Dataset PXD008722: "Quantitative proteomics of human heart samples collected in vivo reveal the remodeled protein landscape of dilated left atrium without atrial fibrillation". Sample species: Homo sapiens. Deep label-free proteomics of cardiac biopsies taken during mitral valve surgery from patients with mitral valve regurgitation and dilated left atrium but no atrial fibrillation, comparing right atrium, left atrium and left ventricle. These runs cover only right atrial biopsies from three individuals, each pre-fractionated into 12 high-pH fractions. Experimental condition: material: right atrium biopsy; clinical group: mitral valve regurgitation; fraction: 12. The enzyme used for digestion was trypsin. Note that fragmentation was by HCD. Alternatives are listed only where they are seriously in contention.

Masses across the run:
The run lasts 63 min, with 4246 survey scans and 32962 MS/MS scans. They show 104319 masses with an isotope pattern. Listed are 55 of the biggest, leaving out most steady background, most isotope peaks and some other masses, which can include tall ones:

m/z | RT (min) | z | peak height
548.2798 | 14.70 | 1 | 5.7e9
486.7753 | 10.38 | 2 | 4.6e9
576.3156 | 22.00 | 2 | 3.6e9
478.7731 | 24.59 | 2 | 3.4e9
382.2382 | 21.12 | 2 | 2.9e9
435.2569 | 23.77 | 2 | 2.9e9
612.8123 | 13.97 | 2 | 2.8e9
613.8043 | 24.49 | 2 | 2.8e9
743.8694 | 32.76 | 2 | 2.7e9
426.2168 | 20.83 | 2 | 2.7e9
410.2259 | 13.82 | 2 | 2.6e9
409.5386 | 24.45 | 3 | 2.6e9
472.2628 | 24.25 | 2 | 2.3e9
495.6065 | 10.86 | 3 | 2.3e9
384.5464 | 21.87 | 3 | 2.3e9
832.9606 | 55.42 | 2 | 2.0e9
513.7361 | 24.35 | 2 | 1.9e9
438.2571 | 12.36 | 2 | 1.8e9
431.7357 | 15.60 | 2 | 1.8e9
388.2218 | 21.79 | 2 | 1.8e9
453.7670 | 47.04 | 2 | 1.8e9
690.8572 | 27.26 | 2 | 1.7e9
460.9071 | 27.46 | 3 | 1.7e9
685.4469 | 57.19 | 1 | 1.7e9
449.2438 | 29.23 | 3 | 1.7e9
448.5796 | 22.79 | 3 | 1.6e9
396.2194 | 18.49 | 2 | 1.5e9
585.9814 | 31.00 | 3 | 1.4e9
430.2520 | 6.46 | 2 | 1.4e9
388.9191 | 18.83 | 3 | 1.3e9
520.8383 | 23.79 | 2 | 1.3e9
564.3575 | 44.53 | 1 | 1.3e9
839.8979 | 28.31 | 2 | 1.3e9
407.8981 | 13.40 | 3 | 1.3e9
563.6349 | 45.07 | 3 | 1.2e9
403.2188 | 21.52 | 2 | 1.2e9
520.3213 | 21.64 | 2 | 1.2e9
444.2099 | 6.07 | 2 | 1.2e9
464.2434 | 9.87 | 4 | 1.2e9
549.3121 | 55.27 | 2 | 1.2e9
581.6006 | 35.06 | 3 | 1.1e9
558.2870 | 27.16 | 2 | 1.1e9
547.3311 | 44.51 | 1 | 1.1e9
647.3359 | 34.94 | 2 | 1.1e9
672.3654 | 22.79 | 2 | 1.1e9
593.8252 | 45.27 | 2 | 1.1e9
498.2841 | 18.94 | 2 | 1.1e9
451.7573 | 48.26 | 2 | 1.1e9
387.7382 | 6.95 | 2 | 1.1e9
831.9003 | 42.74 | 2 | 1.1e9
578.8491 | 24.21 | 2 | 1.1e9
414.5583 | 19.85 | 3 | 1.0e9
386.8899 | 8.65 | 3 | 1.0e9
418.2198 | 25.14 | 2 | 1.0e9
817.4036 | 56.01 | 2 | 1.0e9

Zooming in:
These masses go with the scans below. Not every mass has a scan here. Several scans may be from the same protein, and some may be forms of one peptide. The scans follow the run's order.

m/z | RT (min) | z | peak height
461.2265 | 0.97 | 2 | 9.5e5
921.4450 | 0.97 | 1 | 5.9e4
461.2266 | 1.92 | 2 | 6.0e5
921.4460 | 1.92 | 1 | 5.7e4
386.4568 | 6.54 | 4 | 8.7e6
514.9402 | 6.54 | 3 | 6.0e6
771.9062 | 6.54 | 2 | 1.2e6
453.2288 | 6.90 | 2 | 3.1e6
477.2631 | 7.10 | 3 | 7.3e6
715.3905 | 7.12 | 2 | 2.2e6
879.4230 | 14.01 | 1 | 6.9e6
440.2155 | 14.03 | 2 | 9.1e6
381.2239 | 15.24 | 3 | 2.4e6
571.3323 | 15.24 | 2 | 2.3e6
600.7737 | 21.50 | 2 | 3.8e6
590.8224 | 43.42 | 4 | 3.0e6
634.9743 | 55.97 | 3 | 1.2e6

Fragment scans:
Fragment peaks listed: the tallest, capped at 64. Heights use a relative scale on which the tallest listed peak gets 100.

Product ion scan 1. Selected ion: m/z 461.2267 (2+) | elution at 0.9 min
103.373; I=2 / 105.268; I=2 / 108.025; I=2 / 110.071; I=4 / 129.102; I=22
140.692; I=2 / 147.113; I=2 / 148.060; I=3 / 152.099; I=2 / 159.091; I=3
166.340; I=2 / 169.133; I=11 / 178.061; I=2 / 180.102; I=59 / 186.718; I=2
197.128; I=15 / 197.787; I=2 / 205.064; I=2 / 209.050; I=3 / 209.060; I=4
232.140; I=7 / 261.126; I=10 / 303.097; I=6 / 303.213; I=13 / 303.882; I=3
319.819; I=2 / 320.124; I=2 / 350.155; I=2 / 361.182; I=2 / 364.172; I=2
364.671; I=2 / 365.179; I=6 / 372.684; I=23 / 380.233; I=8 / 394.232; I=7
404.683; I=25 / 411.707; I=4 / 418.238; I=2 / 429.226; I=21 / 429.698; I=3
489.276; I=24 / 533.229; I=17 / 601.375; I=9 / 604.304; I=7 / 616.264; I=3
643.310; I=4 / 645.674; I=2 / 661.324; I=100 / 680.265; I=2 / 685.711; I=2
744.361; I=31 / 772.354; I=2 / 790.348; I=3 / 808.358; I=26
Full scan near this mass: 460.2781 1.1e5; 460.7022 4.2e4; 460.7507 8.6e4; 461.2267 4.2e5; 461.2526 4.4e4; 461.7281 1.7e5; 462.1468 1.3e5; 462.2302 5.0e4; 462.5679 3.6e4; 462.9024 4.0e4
Ions assigned: y6+ 661.324, y7-CH4SO+ 744.361, y7+ 808.358, y7++ 404.683, y4+ 489.276, y7-CH4SO++ 372.684, y1-H2O+ 129.102, precursor-CH4SO++ 429.226, b2-CH4SO+ 197.128, y2+ 303.213, b2+ 261.126, y5+ 604.304, y6-H2O+ 643.310, y7-H2O+ 790.348, y1+ 147.113, y3+ 418.238, int. M[Oxidation]G 205.064
Match: IM[Oxidation]GDADRK 99%

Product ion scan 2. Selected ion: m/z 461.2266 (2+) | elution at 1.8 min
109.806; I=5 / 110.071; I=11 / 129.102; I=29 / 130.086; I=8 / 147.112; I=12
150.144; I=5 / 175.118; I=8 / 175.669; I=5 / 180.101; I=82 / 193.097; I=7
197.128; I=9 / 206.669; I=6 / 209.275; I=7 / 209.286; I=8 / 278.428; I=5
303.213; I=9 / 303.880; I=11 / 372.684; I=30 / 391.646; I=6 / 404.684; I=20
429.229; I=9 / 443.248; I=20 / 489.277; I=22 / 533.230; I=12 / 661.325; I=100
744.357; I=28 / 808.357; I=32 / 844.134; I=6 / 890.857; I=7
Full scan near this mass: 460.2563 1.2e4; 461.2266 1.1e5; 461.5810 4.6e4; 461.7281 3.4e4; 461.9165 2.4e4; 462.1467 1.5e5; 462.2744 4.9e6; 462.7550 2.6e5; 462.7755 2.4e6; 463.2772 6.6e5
Same precursor as scan 1. Recurring here: that scan's y1+, y2+, y4+, y6+, y7+ and y7++.
Ions assigned: y6+ 661.325, y7+ 808.357, y7-CH4SO++ 372.684, y1-H2O+ 129.102, y7-CH4SO+ 744.357, y4+ 489.277, y7++ 404.684, y1+ 147.112, b2-CH4SO+ 197.128, precursor-CH4SO++ 429.229, y2+ 303.213, y1-NH3+ 130.086
Match: IM[Oxidation]GDADRK 99%

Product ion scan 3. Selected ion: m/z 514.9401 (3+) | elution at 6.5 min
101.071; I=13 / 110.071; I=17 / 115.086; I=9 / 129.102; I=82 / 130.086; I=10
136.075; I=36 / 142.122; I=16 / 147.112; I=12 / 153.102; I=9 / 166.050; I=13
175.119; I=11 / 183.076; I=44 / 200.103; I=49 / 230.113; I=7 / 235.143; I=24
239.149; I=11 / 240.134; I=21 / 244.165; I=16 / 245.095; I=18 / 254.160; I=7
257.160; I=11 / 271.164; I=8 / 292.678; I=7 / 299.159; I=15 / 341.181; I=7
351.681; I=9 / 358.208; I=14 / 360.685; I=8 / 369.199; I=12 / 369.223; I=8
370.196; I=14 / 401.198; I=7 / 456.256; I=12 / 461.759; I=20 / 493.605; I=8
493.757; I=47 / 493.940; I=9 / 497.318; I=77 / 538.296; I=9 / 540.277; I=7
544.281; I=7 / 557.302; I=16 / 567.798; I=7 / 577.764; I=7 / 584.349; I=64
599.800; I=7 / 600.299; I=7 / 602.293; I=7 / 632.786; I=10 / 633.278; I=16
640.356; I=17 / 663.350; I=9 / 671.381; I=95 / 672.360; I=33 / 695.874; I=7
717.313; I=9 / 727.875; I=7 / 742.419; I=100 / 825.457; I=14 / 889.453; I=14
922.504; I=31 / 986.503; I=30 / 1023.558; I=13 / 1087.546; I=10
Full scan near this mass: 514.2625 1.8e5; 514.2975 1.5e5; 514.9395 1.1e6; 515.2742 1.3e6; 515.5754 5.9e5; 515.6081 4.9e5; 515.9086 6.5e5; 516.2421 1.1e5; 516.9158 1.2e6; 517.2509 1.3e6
Ions assigned: y7+ 742.419, y6+ 671.381, y1-H2O+ 129.102, y4+ 497.318, y5+ 584.349, b2+ 200.103, y9++ 493.757, b2-NH3+ 183.076, y12++ 672.360, y9-CH4SO+ 922.504, y9+ 986.503, y9-CH4SO++ 461.759, int. PM[Oxidation] 245.095, y12-CH4SO++ 640.356, b5+ 557.302, y2+ 244.165, int. KQT 358.208, y8-CH4SO+ 825.457, y8+ 889.453, y10-CH4SO+ 1023.558, imm. Q 101.071, y1+ 147.112, b4+ 456.256, int. QK 257.160, y1-NH3+ 130.086, y10+ 1087.546, precursor-CH4SO+++ 13C 493.940, y12-H2O++ 663.350, precursor-CH4SO+++ 493.605, int. QT 230.113, y13-NH3++ 727.875, y11-NH3++ 13C 600.299, b5-NH3+ 540.277, y11-NH3++ 599.800, b7++ 401.198, y5++ 292.678, y10++ 544.281, int. PR 254.160
Match: AQKQTPM[Oxidation]ASSPRPK 99%

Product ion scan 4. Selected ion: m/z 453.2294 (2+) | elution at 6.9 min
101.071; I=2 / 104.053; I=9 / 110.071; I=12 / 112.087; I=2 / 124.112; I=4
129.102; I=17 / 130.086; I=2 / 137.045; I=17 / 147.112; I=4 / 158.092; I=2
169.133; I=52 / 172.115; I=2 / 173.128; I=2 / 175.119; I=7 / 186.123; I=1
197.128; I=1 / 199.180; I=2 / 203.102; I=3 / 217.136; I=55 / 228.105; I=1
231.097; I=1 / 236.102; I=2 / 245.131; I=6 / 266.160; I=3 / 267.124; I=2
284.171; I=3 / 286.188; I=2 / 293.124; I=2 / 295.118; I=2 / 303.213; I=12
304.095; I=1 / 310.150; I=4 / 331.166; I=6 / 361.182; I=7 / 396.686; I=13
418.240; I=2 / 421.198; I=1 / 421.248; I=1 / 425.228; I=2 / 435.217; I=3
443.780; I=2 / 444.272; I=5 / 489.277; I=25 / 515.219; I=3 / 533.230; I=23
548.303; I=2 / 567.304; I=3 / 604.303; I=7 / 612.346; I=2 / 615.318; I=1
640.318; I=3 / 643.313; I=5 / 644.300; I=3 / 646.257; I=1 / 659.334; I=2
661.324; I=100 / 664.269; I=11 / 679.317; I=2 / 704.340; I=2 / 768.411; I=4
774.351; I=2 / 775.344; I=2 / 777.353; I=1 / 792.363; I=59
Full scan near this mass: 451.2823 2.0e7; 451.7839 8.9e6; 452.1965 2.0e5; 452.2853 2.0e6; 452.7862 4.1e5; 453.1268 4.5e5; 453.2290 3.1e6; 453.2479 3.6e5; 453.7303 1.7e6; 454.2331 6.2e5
Against scan 2, the neutral mass is about 15.99 Da lighter. The peaks in common include that scan's y1+, y2+, y4+ and y6+. Moved by the same mass, divided by the ion's charge: scan 2's y7+ to 792.363, y7++ to 396.686.
Ions assigned: y6+ 661.324, y7+ 792.363, a2+ 217.136, y4+ 489.277, y1-H2O+ 129.102, y7++ 396.686, y2+ 303.213, imm. M 104.053, y5+ 604.303, b2+ 245.131, y6++ 331.166, y6-H2O+ 643.313, y1+ 147.112, y6-NH3+ 644.300, y7-H2O+ 774.351, y1-NH3+ 130.086, y3+ 418.240, y7-NH3+ 775.344, y2-NH3+ 286.188, imm. R-NH3 112.087, int. MGD 304.095
Match: IMGDADRK 99%

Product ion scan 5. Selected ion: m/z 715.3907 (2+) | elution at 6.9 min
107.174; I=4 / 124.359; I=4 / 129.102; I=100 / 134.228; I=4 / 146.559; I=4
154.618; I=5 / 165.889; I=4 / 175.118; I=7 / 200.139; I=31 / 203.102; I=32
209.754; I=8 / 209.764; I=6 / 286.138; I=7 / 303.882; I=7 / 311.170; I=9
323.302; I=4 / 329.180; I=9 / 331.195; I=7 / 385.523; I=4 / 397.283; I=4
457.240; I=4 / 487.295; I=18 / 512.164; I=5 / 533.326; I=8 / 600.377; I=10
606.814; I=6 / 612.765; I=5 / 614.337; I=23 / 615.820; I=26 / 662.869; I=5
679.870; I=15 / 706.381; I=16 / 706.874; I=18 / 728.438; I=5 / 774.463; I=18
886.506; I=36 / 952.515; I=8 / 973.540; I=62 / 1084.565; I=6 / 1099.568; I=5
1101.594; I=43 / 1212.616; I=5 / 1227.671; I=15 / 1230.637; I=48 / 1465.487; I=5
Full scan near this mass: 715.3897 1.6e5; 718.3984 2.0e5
Ions assigned: y9+ 973.540, y11+ 1230.637, y10+ 1101.594, y8+ 886.506, y2+ 203.102, b2+ 200.139, y11++ 615.820, b11++ 614.337, precursor-NH3++ 706.874, y4+ 487.295, precursor-H2O++ 706.381, b11+ 1227.671, y12++ 679.870, y5+ 600.377, b3+ 329.180, b3-H2O+ 311.170, y3+ 331.195, y11-H2O++ 606.814, y10-NH3+ 1084.565, y11-H2O+ 1212.616, b12++ 662.869, y6+ 728.438, b10+ 1099.568, b4+ 457.240
Match: AKEQSGTQIRKPS 99%

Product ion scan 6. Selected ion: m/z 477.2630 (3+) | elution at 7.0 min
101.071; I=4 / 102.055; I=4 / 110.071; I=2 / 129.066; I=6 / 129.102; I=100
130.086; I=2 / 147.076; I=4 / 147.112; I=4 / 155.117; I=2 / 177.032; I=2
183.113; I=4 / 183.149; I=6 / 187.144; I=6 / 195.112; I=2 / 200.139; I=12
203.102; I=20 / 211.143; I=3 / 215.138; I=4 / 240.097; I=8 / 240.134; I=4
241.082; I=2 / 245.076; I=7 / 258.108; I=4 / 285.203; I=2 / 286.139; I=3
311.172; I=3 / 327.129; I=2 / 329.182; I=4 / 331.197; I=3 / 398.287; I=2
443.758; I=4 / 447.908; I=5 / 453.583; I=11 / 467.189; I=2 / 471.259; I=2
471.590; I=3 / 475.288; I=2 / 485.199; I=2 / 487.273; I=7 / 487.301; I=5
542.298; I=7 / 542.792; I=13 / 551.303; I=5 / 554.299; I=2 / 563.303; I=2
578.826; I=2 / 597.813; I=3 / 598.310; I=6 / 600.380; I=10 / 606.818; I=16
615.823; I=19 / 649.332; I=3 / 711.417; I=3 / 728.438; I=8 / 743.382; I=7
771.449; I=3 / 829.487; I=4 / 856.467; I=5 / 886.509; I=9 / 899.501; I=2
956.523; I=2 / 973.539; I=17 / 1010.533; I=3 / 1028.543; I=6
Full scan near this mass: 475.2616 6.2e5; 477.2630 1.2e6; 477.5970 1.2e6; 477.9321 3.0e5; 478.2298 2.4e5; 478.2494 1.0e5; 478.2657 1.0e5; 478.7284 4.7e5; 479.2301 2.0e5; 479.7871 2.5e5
Same neutral mass as scan 5, in a different charge state and at about the same time. The peaks in common include scan 5's y2+, y3+, y4+, y5+, y6+, y8+, y9+ and y11++.
Ions assigned: y2+ 203.102, y11++ 615.823, y9+ 973.539, y11-H2O++ 606.818, y10-NH3++ 542.792, b2+ 200.139, y12+++ 453.583, y5+ 600.380, y8+ 886.509, y6+ 728.438, int. EQ-H2O 240.097, y10-H2O++ 542.298, y9++ 487.273, y10++ 551.303, y4+ 487.301, b3+ 329.182, y7+ 829.487, imm. E 102.055, y8++ 443.758, imm. Q 101.071, int. EQ 258.108, b2-NH3+ 183.113, b3-H2O+ 311.172, precursor-NH3+++ 471.590, y3+ 331.197, y6-NH3+ 711.417, precursor-H2O+++ 471.259, int. RK 285.203, int. IRK 398.287
Match: AKEQSGTQIRKPS 99%

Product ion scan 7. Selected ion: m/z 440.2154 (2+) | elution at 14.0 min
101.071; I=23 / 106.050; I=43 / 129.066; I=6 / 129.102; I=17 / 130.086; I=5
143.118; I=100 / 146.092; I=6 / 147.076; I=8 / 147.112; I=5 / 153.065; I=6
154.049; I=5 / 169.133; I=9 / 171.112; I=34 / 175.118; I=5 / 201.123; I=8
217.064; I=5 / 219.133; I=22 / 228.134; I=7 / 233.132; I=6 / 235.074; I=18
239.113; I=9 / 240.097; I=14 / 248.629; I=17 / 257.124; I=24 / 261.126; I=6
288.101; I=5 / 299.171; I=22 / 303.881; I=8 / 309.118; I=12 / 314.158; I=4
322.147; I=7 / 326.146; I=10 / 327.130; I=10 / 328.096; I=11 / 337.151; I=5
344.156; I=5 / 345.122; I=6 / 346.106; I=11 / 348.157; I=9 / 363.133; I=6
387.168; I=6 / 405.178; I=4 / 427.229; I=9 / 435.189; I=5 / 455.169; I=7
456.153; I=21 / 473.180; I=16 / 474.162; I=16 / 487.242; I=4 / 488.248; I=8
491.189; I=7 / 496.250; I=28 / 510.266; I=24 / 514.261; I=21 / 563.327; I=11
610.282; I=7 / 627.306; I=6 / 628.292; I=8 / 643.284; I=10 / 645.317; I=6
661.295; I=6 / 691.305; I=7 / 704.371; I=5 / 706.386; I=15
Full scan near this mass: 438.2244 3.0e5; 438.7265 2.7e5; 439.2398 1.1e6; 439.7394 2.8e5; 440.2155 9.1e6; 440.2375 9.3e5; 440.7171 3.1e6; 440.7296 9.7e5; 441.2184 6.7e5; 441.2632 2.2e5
Ions assigned: a2+ 143.118, y1+ 106.050, b2+ 171.112, b5-H2O+ 496.250, int. QQ 257.124, imm. Q 101.071, y2+ 219.133, b3+ 299.171, b5+ 514.261, int. SM[Oxidation] 235.074, int. QQS-H2O 326.146, b6-H2O+ 643.284, b4+ 427.229, y3-H2O+ 348.157, y2-H2O+ 201.123, int. QQSM[Oxidation] 491.189, y6-H2O+ 691.305, int. VQ 228.134, b6+ 661.295, int. M[Oxidation]L-CO 233.132, int. QSM[Oxidation]-H2O 345.122, int. M[Oxidation]L 261.126, int. QSM[Oxidation] 363.133, y6-CH4SO+ 645.317, y4-H2O+ 435.189, int. SM[Oxidation]-H2O 217.064, int. QQS 344.156
Match: AVQQSM[Oxidation]LS 99%

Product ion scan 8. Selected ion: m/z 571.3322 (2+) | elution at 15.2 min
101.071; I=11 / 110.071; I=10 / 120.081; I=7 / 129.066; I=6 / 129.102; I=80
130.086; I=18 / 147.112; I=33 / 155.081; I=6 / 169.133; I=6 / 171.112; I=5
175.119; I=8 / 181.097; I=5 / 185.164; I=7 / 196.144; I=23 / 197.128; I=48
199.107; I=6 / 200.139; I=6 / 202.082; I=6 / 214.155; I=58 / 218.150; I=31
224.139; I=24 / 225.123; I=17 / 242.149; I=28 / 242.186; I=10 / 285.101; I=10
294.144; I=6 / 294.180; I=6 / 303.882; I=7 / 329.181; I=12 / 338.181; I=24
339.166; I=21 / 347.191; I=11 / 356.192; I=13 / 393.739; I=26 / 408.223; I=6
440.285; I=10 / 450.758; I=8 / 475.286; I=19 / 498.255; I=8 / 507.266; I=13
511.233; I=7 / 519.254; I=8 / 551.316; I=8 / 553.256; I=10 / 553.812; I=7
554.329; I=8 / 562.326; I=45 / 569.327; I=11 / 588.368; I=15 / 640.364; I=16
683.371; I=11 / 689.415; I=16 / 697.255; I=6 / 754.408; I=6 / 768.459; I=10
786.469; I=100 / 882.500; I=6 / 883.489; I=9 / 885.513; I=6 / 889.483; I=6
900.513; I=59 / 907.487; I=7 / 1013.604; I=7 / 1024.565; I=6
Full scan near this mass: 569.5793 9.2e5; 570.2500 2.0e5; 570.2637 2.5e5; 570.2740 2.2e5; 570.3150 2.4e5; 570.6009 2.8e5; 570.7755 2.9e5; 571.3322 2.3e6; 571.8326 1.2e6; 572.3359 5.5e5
Ions assigned: y7+ 786.469, y1-H2O+ 129.102, y8+ 900.513, a2+ 214.155, precursor-H2O++ 562.326, y1+ 147.112, y2+ 218.150, b2+ 242.149, y7++ 393.739, b2-H2O+ 224.139, b3-H2O+ 338.181, b3-NH3+ 339.166, y4+ 475.286, y1-NH3+ 130.086, b2-NH3+ 225.123, int. PTLKEA 640.364, y6+ 689.415, y5+ 588.368, b3+ 356.192, y3-H2O+ 329.181, int. PTLKE 569.327, a1+ 101.071, y3+ 347.191, int. LK 242.186, y7-H2O+ 768.459, int. PTLK 440.285, y8-NH3+ 883.489, y8++ 450.758, b8-NH3+ 907.487, y9+ 1013.604, y8-H2O+ 882.500, int. PT 199.107, y2-H2O+ 200.139, int. PT-CO 171.112, int. PT-H2O 181.097
Match: QLNPTLKEAK 99%

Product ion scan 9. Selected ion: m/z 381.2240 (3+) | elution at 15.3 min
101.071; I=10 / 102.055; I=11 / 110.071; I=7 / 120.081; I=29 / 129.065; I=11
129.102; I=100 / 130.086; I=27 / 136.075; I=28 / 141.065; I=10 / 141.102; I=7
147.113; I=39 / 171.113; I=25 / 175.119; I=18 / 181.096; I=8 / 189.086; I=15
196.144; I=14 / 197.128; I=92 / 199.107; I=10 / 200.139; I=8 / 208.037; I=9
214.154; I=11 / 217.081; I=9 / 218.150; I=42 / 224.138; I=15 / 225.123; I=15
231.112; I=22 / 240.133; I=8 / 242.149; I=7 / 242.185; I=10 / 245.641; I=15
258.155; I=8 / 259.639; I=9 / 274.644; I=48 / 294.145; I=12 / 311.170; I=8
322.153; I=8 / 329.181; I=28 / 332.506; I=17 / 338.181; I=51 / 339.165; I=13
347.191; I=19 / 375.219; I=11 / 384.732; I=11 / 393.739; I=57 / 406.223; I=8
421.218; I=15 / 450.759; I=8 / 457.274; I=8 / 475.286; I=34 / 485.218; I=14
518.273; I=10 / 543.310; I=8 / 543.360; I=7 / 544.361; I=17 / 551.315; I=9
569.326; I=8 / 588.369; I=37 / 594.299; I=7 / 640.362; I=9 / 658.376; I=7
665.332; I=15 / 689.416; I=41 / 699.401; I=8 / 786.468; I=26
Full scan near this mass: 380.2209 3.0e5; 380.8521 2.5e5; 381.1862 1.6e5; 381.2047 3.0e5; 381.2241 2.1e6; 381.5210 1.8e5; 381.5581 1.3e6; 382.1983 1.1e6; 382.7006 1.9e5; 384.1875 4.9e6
Same neutral mass as scan 8, in a different charge state and at about the same time. Recurring here: scan 8's y2+, y3+, y4+, y5+, y6+, y7+, y7++ and y8++.
Ions assigned: y1-H2O+ 129.102, y7++ 393.739, b3-H2O+ 338.181, y2+ 218.150, y6+ 689.416, y1+ 147.113, y5+ 588.369, y4+ 475.286, y3-H2O+ 329.181, y1-NH3+ 130.086, y7+ 786.468, int. PT-CO 171.113, y3+ 347.191, b2-H2O+ 224.138, b2-NH3+ 225.123, b3-NH3+ 339.165, precursor-H2O+++ 375.219, imm. E 102.055, y7-H2O++ 384.732, a2+ 214.154, int. LK 242.185, int. PT 199.107, a1+ 101.071, int. PTLKEA 640.362, y4-H2O+ 457.274, y2-H2O+ 200.139, int. PT-H2O 181.096, y8++ 450.759, int. PTLKE 569.326, b2+ 242.149
Match: QLNPTLKEAK 99%

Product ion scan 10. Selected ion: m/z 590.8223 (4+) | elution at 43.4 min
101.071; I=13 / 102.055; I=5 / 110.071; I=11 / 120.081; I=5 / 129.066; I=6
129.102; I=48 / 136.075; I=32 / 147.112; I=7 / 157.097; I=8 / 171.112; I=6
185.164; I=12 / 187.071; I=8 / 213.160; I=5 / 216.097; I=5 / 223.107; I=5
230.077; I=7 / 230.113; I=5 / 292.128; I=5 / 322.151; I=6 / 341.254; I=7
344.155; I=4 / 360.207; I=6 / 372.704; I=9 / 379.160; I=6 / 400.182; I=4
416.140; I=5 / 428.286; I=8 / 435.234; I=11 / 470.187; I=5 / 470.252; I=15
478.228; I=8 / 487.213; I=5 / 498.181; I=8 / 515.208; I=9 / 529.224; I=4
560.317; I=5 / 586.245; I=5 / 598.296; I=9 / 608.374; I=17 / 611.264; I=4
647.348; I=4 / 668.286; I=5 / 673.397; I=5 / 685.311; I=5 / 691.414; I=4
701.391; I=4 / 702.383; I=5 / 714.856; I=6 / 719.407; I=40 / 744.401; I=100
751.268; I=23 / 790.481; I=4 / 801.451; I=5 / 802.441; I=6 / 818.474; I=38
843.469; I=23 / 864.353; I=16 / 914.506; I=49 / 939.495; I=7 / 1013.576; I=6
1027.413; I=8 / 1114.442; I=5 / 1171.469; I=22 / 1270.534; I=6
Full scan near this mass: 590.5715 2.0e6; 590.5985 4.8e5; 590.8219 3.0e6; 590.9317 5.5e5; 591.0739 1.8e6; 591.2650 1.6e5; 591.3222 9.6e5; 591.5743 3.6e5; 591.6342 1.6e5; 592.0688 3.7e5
Ions assigned: y6+ 744.401, y8+ 914.506, y1-H2O+ 129.102, b6+ 719.407, b7+ 818.474, imm. Y 136.075, y7+ 843.469, imm. Q 101.071, int. IV-CO 185.164, int. PSHL 435.234, imm. H 110.071, int. PSHLY 598.296, y6++ 372.704, b4+ 428.286, int. GE 187.071, int. VSYQ 478.228, y1+ 147.112, int. DN 230.077, b3+ 341.254, b6++ 360.207, int. SYQ 379.160, y13++ 714.856, int. IG 171.112, y9+ 1013.576, int. PSH 322.151, imm. E 102.055, y4+ 560.317, b7-NH3+ 801.451, int. IV 213.160, int. YQ 292.128, int. GEDN 416.140, b6-NH3+ 702.383, y5+ 647.348, b6-H2O+ 701.391, a6+ 691.414, int. DNVA 400.182, a7+ 790.481
Match: KIVSYQVIGEDNVAVPSHLYK with an M+1 precursor 99%

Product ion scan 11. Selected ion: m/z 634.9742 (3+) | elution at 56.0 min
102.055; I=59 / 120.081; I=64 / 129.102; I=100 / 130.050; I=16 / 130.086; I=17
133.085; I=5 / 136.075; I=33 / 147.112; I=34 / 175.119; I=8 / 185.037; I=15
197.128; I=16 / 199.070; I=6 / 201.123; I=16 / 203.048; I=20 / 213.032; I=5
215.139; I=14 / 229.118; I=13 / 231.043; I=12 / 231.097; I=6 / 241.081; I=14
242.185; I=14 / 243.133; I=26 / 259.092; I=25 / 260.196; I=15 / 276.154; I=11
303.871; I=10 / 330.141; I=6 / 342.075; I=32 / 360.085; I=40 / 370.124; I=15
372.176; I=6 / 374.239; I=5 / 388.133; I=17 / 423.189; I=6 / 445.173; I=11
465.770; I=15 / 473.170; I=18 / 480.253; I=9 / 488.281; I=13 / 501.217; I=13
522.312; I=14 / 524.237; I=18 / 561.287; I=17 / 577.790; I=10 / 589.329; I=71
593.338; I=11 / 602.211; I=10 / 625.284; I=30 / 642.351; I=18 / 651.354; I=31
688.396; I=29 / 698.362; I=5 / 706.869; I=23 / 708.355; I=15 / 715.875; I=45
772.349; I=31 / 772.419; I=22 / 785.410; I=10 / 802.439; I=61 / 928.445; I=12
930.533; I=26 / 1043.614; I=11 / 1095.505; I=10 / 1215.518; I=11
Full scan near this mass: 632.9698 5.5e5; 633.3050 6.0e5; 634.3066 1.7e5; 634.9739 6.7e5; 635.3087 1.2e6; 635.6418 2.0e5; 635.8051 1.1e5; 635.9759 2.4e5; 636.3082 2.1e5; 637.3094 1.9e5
Ions assigned: y1-H2O+ 129.102, y5+ 589.329, y7+ 802.439, imm. E 102.055, y12++ 715.875, b3+ 360.085, y1+ 147.112, b3-H2O+ 342.075, y11++ 651.354, y6+ 688.396, int. EL 243.133, y8+ 930.533, int. EE 259.092, y12-H2O++ 706.869, y13++ 772.419, a2+ 203.048, y11-H2O++ 642.351, b4+ 473.170, int. EEE 388.133, y1-NH3+ 130.086, int. VT 201.123, int. EEE-H2O 370.124, y2+ 260.196, y8++ 465.770, y2-H2O+ 242.185, int. EL-CO 215.139, int. EE-H2O 241.081, y9++ 522.312, y4+ 488.281, int. ELEE 501.217, b2+ 231.043, y9+ 1043.614, b10+ 1215.518, a4+ 445.173, y7-NH3+ 785.410, b5+ 602.211, int. EE-CO 231.097, int. ELE 372.176, int. TNN 330.141, b2-H2O+ 213.032, y3+ 374.239
Match: C[Pyro-carbamidomethyl]SELEEELKNVTNNLK 75%

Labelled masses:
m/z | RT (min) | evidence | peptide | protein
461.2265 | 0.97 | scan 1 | IM[Oxidation]GDADRK | EXOG
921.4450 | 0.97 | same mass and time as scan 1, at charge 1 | IM[Oxidation]GDADRK | EXOG
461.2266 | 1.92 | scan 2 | IM[Oxidation]GDADRK | EXOG
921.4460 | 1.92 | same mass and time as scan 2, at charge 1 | IM[Oxidation]GDADRK | EXOG
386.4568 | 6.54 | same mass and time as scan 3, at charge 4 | AQKQTPM[Oxidation]ASSPRPK | HP1BP3
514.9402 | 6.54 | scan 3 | AQKQTPM[Oxidation]ASSPRPK | HP1BP3
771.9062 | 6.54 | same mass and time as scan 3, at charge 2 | AQKQTPM[Oxidation]ASSPRPK | HP1BP3
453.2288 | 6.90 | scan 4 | IMGDADRK | EXOG
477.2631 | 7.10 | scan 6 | AKEQSGTQIRKPS | EXOG
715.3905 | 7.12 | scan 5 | AKEQSGTQIRKPS | EXOG
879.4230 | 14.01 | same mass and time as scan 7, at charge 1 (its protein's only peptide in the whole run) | AVQQSM[Oxidation]LS | TAX1BP3 (rests on one peptide)
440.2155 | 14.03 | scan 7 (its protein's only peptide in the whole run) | AVQQSM[Oxidation]LS | TAX1BP3 (rests on one peptide)
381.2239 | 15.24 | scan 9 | QLNPTLKEAK | PLCL1
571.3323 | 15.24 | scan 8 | QLNPTLKEAK | PLCL1
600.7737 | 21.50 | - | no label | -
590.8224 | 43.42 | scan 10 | KIVSYQVIGEDNVAVPSHLYK with an M+1 precursor | EXOG
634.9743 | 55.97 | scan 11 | C[Pyro-carbamidomethyl]SELEEELKNVTNNLK (uncertain) | TPM3, if the peptide is right

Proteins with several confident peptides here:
- Scans 1, 2, 4, 5, 6 and 10: 3 peptides of Nuclease EXOG, mitochondrial (EXOG, Q9Y2C4). These scans cover residues 103-110, 210-230 and 356-368 of its 368 residues.